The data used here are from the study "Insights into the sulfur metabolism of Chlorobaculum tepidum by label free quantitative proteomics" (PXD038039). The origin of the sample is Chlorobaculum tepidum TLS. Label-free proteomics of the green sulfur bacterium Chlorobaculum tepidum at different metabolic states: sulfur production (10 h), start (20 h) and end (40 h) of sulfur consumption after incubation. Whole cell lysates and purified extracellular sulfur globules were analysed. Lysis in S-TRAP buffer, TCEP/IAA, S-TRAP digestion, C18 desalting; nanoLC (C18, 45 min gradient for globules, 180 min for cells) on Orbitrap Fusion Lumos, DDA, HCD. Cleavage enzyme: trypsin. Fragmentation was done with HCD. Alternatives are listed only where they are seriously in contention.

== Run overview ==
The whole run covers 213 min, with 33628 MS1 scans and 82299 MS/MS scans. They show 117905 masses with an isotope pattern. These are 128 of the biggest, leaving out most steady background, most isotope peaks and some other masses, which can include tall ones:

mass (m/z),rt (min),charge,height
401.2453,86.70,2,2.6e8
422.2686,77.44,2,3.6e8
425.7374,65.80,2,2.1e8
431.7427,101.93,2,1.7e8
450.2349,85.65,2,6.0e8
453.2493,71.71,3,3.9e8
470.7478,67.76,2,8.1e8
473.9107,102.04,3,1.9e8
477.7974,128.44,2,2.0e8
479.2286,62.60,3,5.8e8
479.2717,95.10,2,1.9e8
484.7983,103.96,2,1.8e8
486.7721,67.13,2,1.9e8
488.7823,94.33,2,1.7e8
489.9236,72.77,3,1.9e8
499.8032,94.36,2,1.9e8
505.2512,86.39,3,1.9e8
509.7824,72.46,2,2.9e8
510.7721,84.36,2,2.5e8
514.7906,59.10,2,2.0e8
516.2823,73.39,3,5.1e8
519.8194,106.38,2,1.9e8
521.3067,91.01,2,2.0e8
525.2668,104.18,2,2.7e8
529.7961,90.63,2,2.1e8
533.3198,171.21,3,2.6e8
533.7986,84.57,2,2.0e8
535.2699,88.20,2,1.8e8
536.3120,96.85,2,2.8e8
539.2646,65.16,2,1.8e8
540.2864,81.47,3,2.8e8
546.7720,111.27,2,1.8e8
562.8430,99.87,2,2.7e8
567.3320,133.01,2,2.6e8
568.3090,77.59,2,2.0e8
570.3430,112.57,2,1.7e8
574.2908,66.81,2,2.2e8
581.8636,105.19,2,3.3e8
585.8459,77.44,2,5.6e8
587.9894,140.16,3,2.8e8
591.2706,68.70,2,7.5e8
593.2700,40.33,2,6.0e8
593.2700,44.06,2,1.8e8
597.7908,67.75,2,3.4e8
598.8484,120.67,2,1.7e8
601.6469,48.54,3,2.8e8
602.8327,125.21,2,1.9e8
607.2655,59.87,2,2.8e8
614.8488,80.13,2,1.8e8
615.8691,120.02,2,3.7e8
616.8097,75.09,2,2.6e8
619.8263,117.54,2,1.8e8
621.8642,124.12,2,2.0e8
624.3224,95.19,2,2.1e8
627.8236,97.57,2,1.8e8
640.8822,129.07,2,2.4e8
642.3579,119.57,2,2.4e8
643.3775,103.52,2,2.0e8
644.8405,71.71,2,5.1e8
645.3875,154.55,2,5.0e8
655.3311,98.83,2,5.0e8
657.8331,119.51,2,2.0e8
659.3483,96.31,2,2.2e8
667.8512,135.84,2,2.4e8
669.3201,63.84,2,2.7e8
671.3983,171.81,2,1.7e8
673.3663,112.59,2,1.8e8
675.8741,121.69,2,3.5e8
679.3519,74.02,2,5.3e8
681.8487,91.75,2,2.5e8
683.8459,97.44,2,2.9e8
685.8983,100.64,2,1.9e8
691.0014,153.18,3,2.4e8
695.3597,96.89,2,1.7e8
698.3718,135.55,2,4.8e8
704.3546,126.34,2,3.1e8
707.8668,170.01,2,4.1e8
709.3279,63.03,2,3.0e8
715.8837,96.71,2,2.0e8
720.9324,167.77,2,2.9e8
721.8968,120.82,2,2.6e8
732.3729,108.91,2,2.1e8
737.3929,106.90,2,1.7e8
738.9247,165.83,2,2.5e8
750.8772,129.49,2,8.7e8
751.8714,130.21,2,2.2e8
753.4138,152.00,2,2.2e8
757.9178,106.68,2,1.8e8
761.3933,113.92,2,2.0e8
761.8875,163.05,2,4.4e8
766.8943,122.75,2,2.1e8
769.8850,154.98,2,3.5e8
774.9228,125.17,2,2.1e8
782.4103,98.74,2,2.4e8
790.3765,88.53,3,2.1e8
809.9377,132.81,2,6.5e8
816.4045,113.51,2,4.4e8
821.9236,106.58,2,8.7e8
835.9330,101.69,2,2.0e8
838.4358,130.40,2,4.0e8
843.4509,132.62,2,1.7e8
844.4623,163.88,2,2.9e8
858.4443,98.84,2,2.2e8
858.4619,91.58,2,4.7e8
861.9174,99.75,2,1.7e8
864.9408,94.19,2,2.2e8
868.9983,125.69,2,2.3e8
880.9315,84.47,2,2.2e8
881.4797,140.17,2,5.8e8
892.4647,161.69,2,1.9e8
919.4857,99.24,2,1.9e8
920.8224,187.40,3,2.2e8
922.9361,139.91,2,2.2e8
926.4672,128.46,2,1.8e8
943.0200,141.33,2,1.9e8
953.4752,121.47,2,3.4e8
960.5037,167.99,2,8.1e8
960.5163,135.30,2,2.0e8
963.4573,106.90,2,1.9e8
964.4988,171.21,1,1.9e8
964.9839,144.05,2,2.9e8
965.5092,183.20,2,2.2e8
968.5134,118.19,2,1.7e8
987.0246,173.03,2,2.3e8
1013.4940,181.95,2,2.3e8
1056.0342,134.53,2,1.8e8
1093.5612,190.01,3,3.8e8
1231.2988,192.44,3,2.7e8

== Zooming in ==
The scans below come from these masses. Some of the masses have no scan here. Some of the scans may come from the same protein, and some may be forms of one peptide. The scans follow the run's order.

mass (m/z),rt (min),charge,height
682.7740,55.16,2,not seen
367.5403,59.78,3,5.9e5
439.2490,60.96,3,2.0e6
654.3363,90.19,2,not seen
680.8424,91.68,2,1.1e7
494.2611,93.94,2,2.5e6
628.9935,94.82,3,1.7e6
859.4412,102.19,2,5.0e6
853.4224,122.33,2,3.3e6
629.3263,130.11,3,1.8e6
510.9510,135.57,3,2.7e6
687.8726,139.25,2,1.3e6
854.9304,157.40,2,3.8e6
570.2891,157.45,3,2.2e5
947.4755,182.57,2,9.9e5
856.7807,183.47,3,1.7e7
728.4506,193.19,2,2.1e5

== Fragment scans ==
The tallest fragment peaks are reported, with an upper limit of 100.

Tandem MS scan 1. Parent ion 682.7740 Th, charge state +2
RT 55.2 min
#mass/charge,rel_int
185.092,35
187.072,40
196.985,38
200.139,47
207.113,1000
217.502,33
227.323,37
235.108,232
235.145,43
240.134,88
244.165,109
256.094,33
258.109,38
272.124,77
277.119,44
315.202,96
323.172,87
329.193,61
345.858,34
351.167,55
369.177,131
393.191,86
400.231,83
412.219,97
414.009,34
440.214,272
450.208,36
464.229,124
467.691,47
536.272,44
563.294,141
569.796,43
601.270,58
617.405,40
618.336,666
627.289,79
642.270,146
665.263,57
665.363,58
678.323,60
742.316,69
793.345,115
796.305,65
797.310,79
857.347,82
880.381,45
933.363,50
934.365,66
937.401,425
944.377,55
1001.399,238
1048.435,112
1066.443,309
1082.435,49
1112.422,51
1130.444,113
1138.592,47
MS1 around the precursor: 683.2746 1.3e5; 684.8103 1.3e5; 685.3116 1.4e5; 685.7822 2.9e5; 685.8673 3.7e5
Proposed peptide: SFEGSDDYAAM[Oxidation]R
Confidence: 99%
Source protein: UvrABC system protein C (uvrC, Q8KBI0)
Interpreted peaks:
| m/z | ion |
|---|---|
| 207.113 | a2 |
| 235.108 | b2 |
| 329.193 | y3-64 |
| 393.191 | y3 |
| 400.231 | y4-64 |
| 464.229 | y4 |
| 563.294 | y5-64 |
| 627.289 | y5 |
| 678.323 | y6-64 |
| 742.316 | y6 |
| 793.345 | y7-64 |
| 857.347 | y7 |
| 880.381 | y8-64 |
| 937.401 | y9-64 |
| 944.377 | y8 |
| 1001.399 | y9 |
| 1066.443 | y10-64 |
| 1112.422 | y10-18 |
| 1130.444 | y10 |

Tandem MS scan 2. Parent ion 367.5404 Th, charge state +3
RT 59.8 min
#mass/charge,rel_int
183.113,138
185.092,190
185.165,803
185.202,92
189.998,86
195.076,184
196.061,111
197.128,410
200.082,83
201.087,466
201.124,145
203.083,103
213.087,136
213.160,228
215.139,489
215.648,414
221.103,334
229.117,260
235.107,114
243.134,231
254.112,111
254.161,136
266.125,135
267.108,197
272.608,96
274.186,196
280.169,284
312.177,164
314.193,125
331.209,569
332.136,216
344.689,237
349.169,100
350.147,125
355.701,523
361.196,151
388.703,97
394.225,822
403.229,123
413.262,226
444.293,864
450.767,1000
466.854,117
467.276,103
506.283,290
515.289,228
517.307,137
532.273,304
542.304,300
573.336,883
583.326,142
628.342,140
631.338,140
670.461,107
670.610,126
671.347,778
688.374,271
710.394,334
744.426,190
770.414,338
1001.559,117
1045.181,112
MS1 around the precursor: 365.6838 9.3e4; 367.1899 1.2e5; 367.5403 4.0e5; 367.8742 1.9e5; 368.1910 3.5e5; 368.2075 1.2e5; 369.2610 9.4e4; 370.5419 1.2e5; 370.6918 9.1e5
Proposed peptide: AELVEEVRR
Confidence: 99%
Source protein: Type I restriction enzyme endonuclease subunit (hsdR, Q8KBB1)
Interpreted peaks:
| m/z | ion |
|---|---|
| 201.087 | b2 |
| 215.648 | y3^2+ |
| 280.169 | y4^2+ |
| 314.193 | y2-17 |
| 344.689 | y5^2+ |
| 394.225 | y6^2+ |
| 413.262 | y3-17 |
| 450.767 | y7^2+ |
| 506.283 | y8-18^2+ |
| 515.289 | y8^2+ |
| 542.304 | y4-17 |
| 671.347 | y5-17 |
| 688.374 | y5 |
| 770.414 | y6-17 |
Likely co-fragmented peptide: LEM[Oxidation]HELGVR [z=3] - b2 243.134, y2 274.186, y3 331.209, y4 444.293, y5 573.336, y6 710.394

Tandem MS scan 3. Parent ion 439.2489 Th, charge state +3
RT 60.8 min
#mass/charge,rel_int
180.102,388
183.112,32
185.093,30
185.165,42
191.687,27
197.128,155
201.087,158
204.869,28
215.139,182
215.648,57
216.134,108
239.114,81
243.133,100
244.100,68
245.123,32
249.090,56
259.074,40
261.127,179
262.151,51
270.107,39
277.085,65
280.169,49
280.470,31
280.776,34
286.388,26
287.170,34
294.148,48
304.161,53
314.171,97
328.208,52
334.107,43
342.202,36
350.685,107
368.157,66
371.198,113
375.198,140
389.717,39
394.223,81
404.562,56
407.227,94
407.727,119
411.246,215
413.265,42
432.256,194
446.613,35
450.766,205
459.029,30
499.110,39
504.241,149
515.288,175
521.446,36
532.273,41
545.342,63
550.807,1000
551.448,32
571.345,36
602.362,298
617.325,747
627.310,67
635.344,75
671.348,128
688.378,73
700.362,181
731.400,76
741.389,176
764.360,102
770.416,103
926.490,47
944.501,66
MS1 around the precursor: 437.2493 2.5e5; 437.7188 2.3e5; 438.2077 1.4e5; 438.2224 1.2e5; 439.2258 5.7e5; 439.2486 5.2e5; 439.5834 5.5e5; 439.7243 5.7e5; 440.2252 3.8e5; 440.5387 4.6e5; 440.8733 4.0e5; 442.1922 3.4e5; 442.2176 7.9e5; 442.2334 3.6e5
Compared with scan 2, this peptide measures about 215.13 Da heavier. The peaks in common include scan 2's y3^2+, y4^2+, y5, y6^2+, y7^2+ and y8^2+.
Proposed peptide: SKAELVEEVRR
Confidence: 99%
Source protein: Type I restriction enzyme endonuclease subunit (hsdR, Q8KBB1)
Interpreted peaks:
| m/z | ion |
|---|---|
| 215.648 | y3^2+ |
| 216.134 | b2 |
| 280.169 | y4^2+ |
| 287.170 | b3 |
| 314.171 | internal-AEL |
| 342.202 | internal-ELV |
| 394.223 | y6^2+ |
| 413.265 | y3-17 |
| 450.766 | y7^2+ |
| 515.288 | y8^2+ |
| 550.807 | y9^2+ |
| 671.348 | y5-17 |
| 688.378 | y5 |
| 770.416 | y6-17 |
Likely co-fragmented peptide: M[Oxidation]EGLGISR [z=2] - y2 262.151, b2 277.085, b3 334.107, y4 432.256, y5 545.342, y6 602.362, y7 731.400

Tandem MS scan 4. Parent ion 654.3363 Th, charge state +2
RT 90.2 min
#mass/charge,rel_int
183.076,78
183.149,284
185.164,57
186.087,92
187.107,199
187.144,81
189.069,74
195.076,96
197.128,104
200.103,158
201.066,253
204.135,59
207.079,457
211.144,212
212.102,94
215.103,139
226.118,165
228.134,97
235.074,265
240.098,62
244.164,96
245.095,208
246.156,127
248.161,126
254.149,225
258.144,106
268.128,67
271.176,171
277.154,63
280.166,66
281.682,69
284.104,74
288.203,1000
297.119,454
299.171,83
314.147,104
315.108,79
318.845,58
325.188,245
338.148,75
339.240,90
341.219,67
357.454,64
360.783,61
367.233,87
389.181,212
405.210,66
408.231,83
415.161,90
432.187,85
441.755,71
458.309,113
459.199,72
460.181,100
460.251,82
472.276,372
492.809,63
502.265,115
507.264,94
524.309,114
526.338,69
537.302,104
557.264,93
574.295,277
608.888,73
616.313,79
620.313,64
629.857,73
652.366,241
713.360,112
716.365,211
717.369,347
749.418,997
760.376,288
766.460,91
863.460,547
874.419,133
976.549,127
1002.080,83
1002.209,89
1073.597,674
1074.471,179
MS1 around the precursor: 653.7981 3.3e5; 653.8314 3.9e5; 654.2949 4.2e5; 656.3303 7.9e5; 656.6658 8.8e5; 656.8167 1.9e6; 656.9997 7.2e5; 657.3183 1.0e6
Proposed peptide: M[Oxidation]SPLNPQYLTK
Confidence: 99%
Source protein: Type I restriction enzyme endonuclease subunit (hsdR, Q8KBB1)
Interpreted peaks:
| m/z | ion |
|---|---|
| 207.079 | a2 |
| 235.074 | b2 |
| 248.161 | y2 |
| 268.128 | b3-64 |
| 325.188 | internal-PLN |
| 389.181 | internal-PQY |
| 405.210 | internal-QYL |
| 502.265 | internal-PQYL |
| 524.309 | y4 |
| 537.302 | y9^2+ |
| 652.366 | y5 |
| 713.360 | internal-PLNPQY |
| 749.418 | y6 |
| 863.460 | y7 |
| 976.549 | y8 |
| 1073.597 | y9 |

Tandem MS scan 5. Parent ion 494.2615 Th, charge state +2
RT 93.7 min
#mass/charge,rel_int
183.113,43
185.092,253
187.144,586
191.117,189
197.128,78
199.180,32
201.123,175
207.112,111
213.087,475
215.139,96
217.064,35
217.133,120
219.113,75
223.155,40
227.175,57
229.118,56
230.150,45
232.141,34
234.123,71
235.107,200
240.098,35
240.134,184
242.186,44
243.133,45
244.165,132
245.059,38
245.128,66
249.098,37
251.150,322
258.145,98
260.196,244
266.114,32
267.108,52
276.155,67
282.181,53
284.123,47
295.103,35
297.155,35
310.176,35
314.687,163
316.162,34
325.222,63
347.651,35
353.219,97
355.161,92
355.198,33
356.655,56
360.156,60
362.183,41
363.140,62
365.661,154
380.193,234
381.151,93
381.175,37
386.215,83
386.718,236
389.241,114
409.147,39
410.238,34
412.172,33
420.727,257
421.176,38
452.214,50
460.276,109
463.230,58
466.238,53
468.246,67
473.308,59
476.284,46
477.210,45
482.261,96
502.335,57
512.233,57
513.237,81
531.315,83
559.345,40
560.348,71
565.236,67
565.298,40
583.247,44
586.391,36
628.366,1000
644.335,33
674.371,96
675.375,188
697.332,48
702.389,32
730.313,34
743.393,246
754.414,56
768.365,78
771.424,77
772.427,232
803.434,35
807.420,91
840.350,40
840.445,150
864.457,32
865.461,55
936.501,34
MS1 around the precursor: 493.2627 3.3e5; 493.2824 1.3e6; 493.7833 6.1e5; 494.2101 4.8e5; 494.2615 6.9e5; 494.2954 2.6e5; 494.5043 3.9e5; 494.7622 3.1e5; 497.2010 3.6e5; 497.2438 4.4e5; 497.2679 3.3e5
Proposed peptide: FPDPAALEK
Confidence: 99%
Source protein: Type I restriction enzyme endonuclease subunit (hsdR, Q8KBB1)
Interpreted peaks:
| m/z | ion |
|---|---|
| 217.133 | a2 |
| 240.134 | internal-PAA |
| 245.128 | b2 |
| 258.145 | y2-18 |
| 276.155 | y2 |
| 284.123 | internal-DPA |
| 314.687 | y6^2+ |
| 353.219 | internal-PAAL |
| 355.161 | internal-DPAA |
| 360.156 | b3 |
| 381.175 | internal-PDPA |
| 389.241 | y3 |
| 420.727 | y8^2+ |
| 452.214 | internal-PDPAA |
| 460.276 | y4 |
| 482.261 | internal-PAALE |
| 531.315 | y5 |
| 565.298 | internal-PDPAAL |
| 628.366 | y6 |
| 743.393 | y7 |
| 840.445 | y8 |

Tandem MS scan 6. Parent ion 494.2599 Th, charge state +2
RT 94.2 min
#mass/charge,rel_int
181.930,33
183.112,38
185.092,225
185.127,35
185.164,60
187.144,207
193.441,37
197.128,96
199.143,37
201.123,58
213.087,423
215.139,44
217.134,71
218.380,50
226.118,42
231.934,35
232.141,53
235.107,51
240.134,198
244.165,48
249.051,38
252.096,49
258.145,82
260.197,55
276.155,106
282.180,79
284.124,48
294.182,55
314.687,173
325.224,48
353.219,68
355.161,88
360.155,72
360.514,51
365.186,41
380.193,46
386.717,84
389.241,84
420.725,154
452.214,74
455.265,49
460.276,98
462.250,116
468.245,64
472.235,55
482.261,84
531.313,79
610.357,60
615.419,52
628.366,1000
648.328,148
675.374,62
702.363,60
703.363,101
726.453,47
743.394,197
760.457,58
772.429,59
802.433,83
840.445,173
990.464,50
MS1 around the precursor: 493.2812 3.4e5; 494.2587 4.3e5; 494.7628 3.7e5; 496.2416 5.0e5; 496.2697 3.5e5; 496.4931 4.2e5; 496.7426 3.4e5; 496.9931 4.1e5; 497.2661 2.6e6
Same precursor as scan 5. Recurring here: scan 5's y3, y4, y5, y6, y6^2+, y7, y8 and y8^2+.
Proposed peptide: FPDPAALEK
Confidence: 99%
Source protein: Type I restriction enzyme endonuclease subunit (hsdR, Q8KBB1)
Interpreted peaks:
| m/z | ion |
|---|---|
| 217.134 | a2 |
| 240.134 | internal-PAA |
| 258.145 | y2-18 |
| 276.155 | y2 |
| 284.124 | internal-DPA |
| 314.687 | y6^2+ |
| 353.219 | internal-PAAL |
| 355.161 | internal-DPAA |
| 360.155 | b3 |
| 389.241 | y3 |
| 420.725 | y8^2+ |
| 452.214 | internal-PDPAA |
| 460.276 | y4 |
| 482.261 | internal-PAALE |
| 531.313 | y5 |
| 610.357 | y6-18 |
| 628.366 | y6 |
| 743.394 | y7 |
| 840.445 | y8 |

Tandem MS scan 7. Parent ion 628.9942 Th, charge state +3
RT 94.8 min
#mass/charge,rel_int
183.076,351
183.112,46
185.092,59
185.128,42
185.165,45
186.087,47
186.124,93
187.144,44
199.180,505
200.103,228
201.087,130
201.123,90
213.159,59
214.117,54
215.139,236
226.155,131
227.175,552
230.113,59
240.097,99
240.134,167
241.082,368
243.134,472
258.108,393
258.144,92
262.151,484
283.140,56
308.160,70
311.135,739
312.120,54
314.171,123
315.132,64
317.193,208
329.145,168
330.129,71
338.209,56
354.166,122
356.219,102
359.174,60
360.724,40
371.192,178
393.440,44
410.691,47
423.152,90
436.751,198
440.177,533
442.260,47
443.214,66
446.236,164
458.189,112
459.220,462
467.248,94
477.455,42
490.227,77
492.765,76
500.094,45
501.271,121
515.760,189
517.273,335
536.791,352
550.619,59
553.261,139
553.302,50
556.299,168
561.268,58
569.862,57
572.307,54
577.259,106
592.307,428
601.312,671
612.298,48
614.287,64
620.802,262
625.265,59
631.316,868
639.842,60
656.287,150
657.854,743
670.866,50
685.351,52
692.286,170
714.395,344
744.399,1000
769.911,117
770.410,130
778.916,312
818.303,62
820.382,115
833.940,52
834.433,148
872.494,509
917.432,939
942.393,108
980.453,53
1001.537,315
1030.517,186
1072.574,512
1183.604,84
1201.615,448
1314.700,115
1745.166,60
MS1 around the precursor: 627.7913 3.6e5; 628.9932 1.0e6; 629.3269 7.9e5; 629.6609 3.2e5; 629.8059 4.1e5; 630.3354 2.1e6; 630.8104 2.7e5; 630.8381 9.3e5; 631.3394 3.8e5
Proposed peptide: EAQELIEAEKLNAEAAR
Confidence: 99%
Source protein: Type I restriction enzyme endonuclease subunit (hsdR, Q8KBB1)
Interpreted peaks:
| m/z | ion |
|---|---|
| 183.076 | b2-18 |
| 186.087 | internal-NA |
| 199.180 | internal-LI-28 |
| 200.103 | internal-AQ |
| 201.087 | b2 |
| 215.139 | internal-EL-28 |
| 227.175 | internal-LI |
| 230.113 | internal-QE-28 |
| 240.097 | internal-QE-18 |
| 240.134 | internal-EK-18 |
| 243.134 | internal-EL |
| 258.108 | internal-QE |
| 258.144 | internal-EK |
| 311.135 | b3-18 |
| 312.120 | b3-17 |
| 314.171 | internal-IEA |
| 315.132 | internal-NAE |
| 317.193 | y3 |
| 329.145 | b3 |
| 330.129 | internal-EAE |
| 338.209 | internal-ELI-18 |
| 356.219 | internal-ELI |
| 371.192 | internal-QEL |
| 436.751 | y8^2+ |
| 440.177 | b4-18 |
| 443.214 | internal-IEAE |
| 446.236 | y4 |
| 458.189 | b4 |
| 501.271 | y9^2+ |
| 517.273 | y5 |
| 536.791 | y10^2+ |
| 553.261 | b5-18 |
| 592.307 | y11-18^2+ |
| 601.312 | y11^2+ |
| 614.287 | y6-17 |
| 631.316 | y6 |
| 657.854 | y12^2+ |
| 714.395 | y13^2+ |
| 744.399 | y7 |
| 769.911 | y14-18^2+ |
| 770.410 | y14-17^2+ |
| 778.916 | y14^2+ |
| 833.940 | y15-18^2+ |
| 834.433 | y15-17^2+ |
| 872.494 | y8 |
| 1001.537 | y9 |
| 1072.574 | y10 |
| 1183.604 | y11-18 |
| 1201.615 | y11 |
| 1314.700 | y12 |

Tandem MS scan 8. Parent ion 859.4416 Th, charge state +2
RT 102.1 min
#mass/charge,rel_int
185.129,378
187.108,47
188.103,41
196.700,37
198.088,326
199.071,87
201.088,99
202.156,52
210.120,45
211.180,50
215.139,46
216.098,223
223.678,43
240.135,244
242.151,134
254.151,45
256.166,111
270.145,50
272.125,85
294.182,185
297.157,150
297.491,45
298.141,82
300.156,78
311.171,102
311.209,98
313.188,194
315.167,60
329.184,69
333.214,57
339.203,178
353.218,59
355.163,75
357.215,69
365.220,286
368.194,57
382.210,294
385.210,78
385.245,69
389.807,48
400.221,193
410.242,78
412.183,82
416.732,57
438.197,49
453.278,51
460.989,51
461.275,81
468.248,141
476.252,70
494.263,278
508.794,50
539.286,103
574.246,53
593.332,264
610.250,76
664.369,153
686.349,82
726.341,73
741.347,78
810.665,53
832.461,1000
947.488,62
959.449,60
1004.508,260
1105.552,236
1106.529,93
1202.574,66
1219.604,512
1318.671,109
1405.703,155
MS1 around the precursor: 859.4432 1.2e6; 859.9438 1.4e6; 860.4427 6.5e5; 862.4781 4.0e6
Proposed peptide: ALQSVNTGDPAAVEAFK
Confidence: 99%
Source protein: Type I restriction enzyme endonuclease subunit (hsdR, Q8KBB1)
Interpreted peaks:
| m/z | ion |
|---|---|
| 185.129 | b2 |
| 187.108 | internal-SV |
| 188.103 | internal-QS-28 |
| 198.088 | internal-QS-18 |
| 201.088 | internal-EA |
| 216.098 | internal-QS |
| 240.135 | internal-PAA |
| 242.151 | internal-LQ |
| 294.182 | y2 |
| 297.157 | internal-QSV-18 |
| 300.156 | internal-AVE |
| 311.171 | internal-LQS-18 |
| 313.188 | b3 |
| 315.167 | internal-QSV |
| 329.184 | internal-LQS |
| 339.203 | internal-PAAV |
| 355.163 | internal-DPAA |
| 365.220 | y3 |
| 382.210 | b4-18 |
| 400.221 | b4 |
| 416.732 | y8^2+ |
| 468.248 | internal-PAAVE |
| 476.252 | y4-18 |
| 494.263 | y4 |
| 539.286 | internal-PAAVEA |
| 593.332 | y5 |
| 664.369 | y6 |
| 832.461 | y8 |
| 947.488 | y9 |
| 1004.508 | y10 |
| 1105.552 | y11 |
| 1202.574 | y12-17 |
| 1219.604 | y12 |
| 1318.671 | y13 |
| 1405.703 | y14 |
Likely co-fragmented peptide: LAAELLDASNEQGASVK [z=2] - b3 256.166, y3 333.214, b4 385.210, y5 461.275

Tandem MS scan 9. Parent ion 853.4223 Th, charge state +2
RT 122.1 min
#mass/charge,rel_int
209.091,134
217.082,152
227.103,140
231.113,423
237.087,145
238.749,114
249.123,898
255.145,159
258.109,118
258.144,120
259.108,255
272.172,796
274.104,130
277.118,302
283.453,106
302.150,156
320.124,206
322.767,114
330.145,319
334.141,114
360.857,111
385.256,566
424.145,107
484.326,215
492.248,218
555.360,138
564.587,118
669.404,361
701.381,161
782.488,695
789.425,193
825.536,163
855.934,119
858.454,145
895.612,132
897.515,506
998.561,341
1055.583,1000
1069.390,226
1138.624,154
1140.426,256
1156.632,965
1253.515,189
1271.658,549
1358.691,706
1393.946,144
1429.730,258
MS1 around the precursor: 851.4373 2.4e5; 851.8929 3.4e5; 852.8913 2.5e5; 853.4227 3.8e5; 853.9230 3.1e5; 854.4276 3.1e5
Proposed peptide: EFASDTGTDLNAVLPR
Confidence: 99%
Source protein: Type I restriction enzyme endonuclease subunit (hsdR, Q8KBB1)
Interpreted peaks:
| m/z | ion |
|---|---|
| 217.082 | internal-DT |
| 249.123 | a2 |
| 255.145 | y2-17 |
| 259.108 | b2-18 |
| 272.172 | y2 |
| 274.104 | internal-ASD |
| 277.118 | b2 |
| 330.145 | b3-18 |
| 385.256 | y3 |
| 484.326 | y4 |
| 555.360 | y5 |
| 669.404 | y6 |
| 782.488 | y7 |
| 897.515 | y8 |
| 998.561 | y9 |
| 1055.583 | y10 |
| 1138.624 | y11-18 |
| 1156.632 | y11 |
| 1271.658 | y12 |
| 1358.691 | y13 |
| 1429.730 | y14 |

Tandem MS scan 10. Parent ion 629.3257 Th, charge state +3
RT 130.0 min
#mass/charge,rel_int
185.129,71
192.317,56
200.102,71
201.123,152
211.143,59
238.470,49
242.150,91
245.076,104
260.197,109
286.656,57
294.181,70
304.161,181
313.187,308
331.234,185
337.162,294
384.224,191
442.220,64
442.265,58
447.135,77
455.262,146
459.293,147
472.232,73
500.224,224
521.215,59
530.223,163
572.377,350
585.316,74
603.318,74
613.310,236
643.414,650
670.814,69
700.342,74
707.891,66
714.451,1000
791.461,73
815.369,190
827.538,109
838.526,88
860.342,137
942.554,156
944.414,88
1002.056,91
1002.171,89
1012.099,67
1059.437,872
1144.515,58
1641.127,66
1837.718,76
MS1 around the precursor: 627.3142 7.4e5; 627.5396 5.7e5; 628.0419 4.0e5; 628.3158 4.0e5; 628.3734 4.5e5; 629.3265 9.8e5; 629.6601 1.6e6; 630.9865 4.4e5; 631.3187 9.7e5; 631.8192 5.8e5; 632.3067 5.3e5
Proposed peptide: AQHYLSDEDLAALQAIK
Confidence: 99%
Source protein: Type I restriction enzyme endonuclease subunit (hsdR, Q8KBB1)
Interpreted peaks:
| m/z | ion |
|---|---|
| 185.129 | internal-LA |
| 200.102 | b2 |
| 201.123 | internal-LS |
| 242.150 | internal-LQ |
| 245.076 | internal-DE |
| 260.197 | y2 |
| 313.187 | internal-ALQ |
| 331.234 | y3 |
| 337.162 | b3 |
| 384.224 | internal-AALQ |
| 442.265 | y4-17 |
| 447.135 | internal-SDED |
| 459.293 | y4 |
| 472.232 | a4 |
| 500.224 | b4 |
| 521.215 | b9-18^2+ |
| 530.223 | b9^2+ |
| 572.377 | y5 |
| 585.316 | a5 |
| 613.310 | b5 |
| 643.414 | y6 |
| 700.342 | b6 |
| 714.451 | y7 |
| 815.369 | b7 |
| 827.538 | y8 |
| 942.554 | y9 |
| 944.414 | b8 |
| 1059.437 | b9 |

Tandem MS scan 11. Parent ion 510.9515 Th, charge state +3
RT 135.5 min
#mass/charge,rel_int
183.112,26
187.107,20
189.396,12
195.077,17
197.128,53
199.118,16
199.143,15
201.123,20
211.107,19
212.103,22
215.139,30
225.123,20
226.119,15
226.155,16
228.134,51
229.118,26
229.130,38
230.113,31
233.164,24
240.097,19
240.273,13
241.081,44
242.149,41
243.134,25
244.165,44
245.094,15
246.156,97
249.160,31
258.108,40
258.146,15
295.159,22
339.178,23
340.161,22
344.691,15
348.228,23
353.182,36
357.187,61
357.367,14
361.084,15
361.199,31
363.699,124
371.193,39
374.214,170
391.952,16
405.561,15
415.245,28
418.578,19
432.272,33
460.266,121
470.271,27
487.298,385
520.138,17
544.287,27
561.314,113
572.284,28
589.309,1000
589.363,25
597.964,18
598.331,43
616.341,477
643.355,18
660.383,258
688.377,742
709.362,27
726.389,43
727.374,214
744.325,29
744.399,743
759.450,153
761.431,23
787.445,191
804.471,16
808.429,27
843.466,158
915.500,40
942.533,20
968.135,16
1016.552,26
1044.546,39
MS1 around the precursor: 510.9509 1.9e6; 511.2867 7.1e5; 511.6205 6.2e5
Proposed peptide: RGFVEVVQELQAR
Confidence: 99%
Source protein: Type I restriction enzyme endonuclease subunit (hsdR, Q8KBB1)
Interpreted peaks:
| m/z | ion |
|---|---|
| 199.143 | internal-VV |
| 201.123 | internal-VE-28 |
| 211.107 | internal-VE-18 |
| 215.139 | internal-EL-28 |
| 225.123 | internal-EL-18 |
| 228.134 | internal-VQ |
| 229.118 | internal-VE |
| 229.130 | y2-17 |
| 230.113 | internal-QE-28 |
| 240.097 | internal-QE-18 |
| 242.149 | internal-LQ |
| 243.134 | internal-EL |
| 246.156 | y2 |
| 258.108 | internal-QE |
| 295.159 | b5^2+ |
| 344.691 | b6^2+ |
| 353.182 | internal-QEL-18 |
| 357.187 | y3-17 |
| 361.199 | b3 |
| 363.699 | y6-18^2+ |
| 371.193 | internal-QEL |
| 374.214 | y3 |
| 432.272 | a4 |
| 460.266 | b4 |
| 470.271 | y4-17 |
| 487.298 | y4 |
| 561.314 | a5 |
| 572.284 | b5-17 |
| 589.309 | b5 |
| 598.331 | y5-18 |
| 616.341 | y5 |
| 660.383 | a6 |
| 688.377 | b6 |
| 726.389 | y6-18 |
| 727.374 | y6-17 |
| 744.399 | y6 |
| 759.450 | a7 |
| 787.445 | b7 |
| 843.466 | y7 |
| 915.500 | b8 |
| 942.533 | y8 |
| 1016.552 | a9 |
| 1044.546 | b9 |

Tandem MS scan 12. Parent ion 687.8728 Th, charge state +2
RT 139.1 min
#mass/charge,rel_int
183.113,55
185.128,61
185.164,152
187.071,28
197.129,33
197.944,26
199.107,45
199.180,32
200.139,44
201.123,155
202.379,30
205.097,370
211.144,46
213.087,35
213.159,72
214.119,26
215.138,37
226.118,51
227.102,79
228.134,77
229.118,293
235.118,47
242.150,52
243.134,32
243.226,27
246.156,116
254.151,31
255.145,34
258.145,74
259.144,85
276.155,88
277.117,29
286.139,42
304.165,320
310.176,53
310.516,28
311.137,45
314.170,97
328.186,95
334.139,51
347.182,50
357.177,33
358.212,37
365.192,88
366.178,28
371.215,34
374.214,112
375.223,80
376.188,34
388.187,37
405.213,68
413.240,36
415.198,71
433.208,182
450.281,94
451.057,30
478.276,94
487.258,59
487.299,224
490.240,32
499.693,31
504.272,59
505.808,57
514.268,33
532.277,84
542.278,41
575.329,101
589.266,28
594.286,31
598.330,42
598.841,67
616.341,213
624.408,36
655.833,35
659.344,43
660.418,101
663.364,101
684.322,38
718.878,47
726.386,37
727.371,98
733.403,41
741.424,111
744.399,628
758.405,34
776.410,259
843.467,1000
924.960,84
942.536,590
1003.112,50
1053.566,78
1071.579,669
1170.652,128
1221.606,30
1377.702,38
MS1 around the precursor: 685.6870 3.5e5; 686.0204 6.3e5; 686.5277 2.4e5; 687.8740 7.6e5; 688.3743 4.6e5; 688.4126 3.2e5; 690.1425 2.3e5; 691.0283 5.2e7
Compared with scan 11, the neutral mass is about 156.10 Da lighter. The peaks in common include that scan's y2, y3, y4, y5, y6, y7 and y8. Moved by the same mass: scan 11's b3 to 205.097 (b2 here), b4 to 304.165 (b3 here), b5 to 433.208 (b4 here), b6 to 532.277 (b5 here).
Proposed peptide: GFVEVVQELQAR
Confidence: 99%
Source protein: Type I restriction enzyme endonuclease subunit (hsdR, Q8KBB1)
Interpreted peaks:
| m/z | ion |
|---|---|
| 200.139 | internal-VQ-28 |
| 201.123 | internal-VE-28 |
| 205.097 | b2 |
| 215.138 | internal-EL-28 |
| 228.134 | internal-VQ |
| 229.118 | internal-VE |
| 242.150 | internal-LQ |
| 243.134 | internal-EL |
| 246.156 | y2 |
| 304.165 | b3 |
| 310.176 | internal-VEV-18 |
| 328.186 | internal-VEV |
| 357.177 | internal-VQE |
| 374.214 | y3 |
| 376.188 | internal-FVE |
| 405.213 | a4 |
| 415.198 | b4-18 |
| 433.208 | b4 |
| 487.299 | y4 |
| 514.268 | b5-18 |
| 532.277 | b5 |
| 598.330 | y5-18 |
| 616.341 | y5 |
| 726.386 | y6-18 |
| 727.371 | y6-17 |
| 744.399 | y6 |
| 843.467 | y7 |
| 942.536 | y8 |
| 1053.566 | y9-18 |
| 1071.579 | y9 |
| 1170.652 | y10 |

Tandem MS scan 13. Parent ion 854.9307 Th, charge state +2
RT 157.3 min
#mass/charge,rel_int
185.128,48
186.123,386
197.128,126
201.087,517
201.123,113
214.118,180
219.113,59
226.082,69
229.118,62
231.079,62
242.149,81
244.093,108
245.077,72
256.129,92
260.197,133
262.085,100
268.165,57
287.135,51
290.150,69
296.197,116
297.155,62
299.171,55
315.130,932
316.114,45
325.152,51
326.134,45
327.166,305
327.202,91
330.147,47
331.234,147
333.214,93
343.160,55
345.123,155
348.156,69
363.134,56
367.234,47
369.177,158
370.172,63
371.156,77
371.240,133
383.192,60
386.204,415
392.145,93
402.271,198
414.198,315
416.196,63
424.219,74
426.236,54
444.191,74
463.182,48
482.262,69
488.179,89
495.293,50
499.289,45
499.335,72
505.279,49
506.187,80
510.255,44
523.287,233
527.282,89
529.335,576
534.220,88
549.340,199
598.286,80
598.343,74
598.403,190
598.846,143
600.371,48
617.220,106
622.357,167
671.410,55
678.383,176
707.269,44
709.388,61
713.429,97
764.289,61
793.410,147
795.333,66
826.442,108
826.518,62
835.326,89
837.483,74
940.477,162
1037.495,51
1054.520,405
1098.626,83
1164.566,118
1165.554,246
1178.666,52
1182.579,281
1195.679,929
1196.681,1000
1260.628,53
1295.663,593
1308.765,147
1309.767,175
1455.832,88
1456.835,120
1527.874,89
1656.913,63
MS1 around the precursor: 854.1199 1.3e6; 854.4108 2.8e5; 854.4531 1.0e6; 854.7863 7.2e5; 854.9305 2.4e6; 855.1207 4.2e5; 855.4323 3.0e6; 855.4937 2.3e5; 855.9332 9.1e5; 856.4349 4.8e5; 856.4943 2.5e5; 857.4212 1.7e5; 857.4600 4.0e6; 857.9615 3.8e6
Proposed peptide: AENVLQNFDEFAALK
Confidence: 99%
Source protein: Type I restriction enzyme endonuclease subunit (hsdR, Q8KBB1)
Interpreted peaks:
| m/z | ion |
|---|---|
| 201.087 | b2 |
| 260.197 | y2 |
| 287.135 | a3 |
| 290.150 | internal-FAA |
| 315.130 | b3 |
| 325.152 | internal-ENV-18 |
| 327.202 | internal-NVL |
| 330.147 | internal-EFA-18 |
| 331.234 | y3 |
| 343.160 | internal-ENV |
| 348.156 | internal-EFA |
| 386.204 | a4 |
| 392.145 | internal-FDE |
| 402.271 | y4 |
| 414.198 | b4 |
| 463.182 | internal-DEFA |
| 499.289 | a5 |
| 506.187 | internal-NFDE |
| 510.255 | b5-17 |
| 527.282 | b5 |
| 549.340 | y5 |
| 678.383 | y6 |
| 793.410 | y7 |
| 940.477 | y8 |
| 1037.495 | y9-17 |
| 1054.520 | y9 |
| 1164.566 | y10-18 |
| 1165.554 | y10-17 |
| 1182.579 | y10 |
| 1295.663 | y11 |
Likely co-fragmented peptide: GGM[Oxidation]TVSLSGVEAFLPGSQIDVKPVR [z=3] - b3 262.085, b4 363.134, y3 371.240, y4 499.335, y5 598.403, y6 713.429, y7 826.518, y10 1098.626, y11 1195.679, y12 1308.765, y13 1455.832

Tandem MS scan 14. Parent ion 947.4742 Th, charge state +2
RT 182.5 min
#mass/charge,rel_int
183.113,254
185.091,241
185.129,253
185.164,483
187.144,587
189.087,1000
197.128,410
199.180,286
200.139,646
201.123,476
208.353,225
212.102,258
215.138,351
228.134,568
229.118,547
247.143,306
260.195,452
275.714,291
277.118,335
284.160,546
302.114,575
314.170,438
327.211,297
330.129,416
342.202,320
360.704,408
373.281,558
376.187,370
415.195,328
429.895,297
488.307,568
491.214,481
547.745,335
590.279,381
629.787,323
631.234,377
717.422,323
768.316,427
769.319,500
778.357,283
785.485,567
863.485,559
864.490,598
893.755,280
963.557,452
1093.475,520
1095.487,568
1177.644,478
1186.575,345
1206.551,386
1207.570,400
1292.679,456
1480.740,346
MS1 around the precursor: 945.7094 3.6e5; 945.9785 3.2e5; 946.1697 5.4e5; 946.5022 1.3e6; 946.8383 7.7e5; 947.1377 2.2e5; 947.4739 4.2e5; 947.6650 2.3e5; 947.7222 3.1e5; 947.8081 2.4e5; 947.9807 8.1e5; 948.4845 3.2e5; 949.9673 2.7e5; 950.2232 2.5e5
Proposed peptide: STIDWDDVVFEVDLLK
Confidence: 90%
Source protein: Type I restriction enzyme endonuclease subunit (hsdR, Q8KBB1)
Interpreted peaks:
| m/z | ion |
|---|---|
| 189.087 | b2 |
| 260.195 | y2 |
| 284.160 | b3-18 |
| 373.281 | y3 |
| 488.307 | y4 |
| 863.485 | y7 |
| 864.490 | y7 isotope |

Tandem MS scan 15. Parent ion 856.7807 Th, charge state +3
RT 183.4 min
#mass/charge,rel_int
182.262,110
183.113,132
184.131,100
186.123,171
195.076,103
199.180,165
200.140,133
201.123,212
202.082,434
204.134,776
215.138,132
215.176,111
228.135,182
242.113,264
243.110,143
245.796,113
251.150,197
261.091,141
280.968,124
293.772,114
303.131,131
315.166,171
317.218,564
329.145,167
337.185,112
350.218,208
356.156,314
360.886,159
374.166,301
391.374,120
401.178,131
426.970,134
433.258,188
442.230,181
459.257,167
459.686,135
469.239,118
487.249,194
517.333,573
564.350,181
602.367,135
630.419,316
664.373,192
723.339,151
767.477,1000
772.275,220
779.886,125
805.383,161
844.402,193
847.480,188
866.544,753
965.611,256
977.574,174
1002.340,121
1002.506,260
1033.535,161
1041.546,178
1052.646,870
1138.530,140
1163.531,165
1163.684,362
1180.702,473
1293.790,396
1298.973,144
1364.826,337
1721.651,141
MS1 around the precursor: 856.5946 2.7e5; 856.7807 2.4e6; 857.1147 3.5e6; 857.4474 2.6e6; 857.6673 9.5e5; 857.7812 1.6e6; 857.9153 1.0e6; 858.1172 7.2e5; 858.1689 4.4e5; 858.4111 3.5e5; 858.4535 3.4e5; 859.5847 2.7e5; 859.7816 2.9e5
Proposed peptide: unidentified

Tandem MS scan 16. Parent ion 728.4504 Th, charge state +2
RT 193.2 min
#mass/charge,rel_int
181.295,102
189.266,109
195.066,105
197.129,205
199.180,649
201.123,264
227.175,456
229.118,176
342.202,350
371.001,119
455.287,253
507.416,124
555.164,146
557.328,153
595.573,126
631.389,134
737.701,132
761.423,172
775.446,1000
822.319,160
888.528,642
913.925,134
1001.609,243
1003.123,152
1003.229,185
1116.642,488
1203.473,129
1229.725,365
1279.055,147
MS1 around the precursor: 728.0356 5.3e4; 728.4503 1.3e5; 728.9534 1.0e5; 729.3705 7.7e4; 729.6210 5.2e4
Proposed peptide: LILDLIGSIFPVR
Confidence: 99%
Source protein: UvrABC system protein C (uvrC, Q8KBI0)
Interpreted peaks:
| m/z | ion |
|---|---|
| 197.129 | internal-PV |
| 199.180 | a2 |
| 201.123 | internal-SI |
| 227.175 | b2 |
| 229.118 | internal-LD |
| 342.202 | internal-ILD |
| 455.287 | b4 |
| 631.389 | y5 |
| 775.446 | y7 |
| 888.528 | y8 |
| 1001.609 | y9 |
| 1116.642 | y10 |
| 1229.725 | y11 |

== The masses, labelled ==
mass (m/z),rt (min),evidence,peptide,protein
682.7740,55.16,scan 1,SFEGSDDYAAM[Oxidation]R,uvrC
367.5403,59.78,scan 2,AELVEEVRR,hsdR
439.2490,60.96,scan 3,SKAELVEEVRR,hsdR
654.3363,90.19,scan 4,M[Oxidation]SPLNPQYLTK,hsdR
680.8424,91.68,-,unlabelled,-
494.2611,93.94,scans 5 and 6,FPDPAALEK,hsdR
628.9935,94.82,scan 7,EAQELIEAEKLNAEAAR,hsdR
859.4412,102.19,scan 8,ALQSVNTGDPAAVEAFK,hsdR
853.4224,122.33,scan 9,EFASDTGTDLNAVLPR,hsdR
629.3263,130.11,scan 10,AQHYLSDEDLAALQAIK,hsdR
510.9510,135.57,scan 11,RGFVEVVQELQAR,hsdR
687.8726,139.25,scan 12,GFVEVVQELQAR,hsdR
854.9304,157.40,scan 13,AENVLQNFDEFAALK,hsdR
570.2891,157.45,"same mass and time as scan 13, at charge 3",AENVLQNFDEFAALK,hsdR
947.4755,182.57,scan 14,STIDWDDVVFEVDLLK,hsdR
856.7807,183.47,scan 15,unlabelled,-
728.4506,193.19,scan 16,LILDLIGSIFPVR,uvrC

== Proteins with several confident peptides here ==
- Scans 1 and 16: 2 peptides of UvrABC system protein C (uvrC, Q8KBI0). These scans cover residues 150-162 and 456-467 of its 626 residues.
- Scans 2, 3, 4, 5, 6, 7, 8, 9, 10, 11, 12, 13 and 14: 12 peptides of Type I restriction enzyme endonuclease subunit (hsdR, Q8KBB1). These scans cover residues 791-812, 829-877, 910-925, 947-957, 1005-1021 and 1031-1057 of its 1079 residues.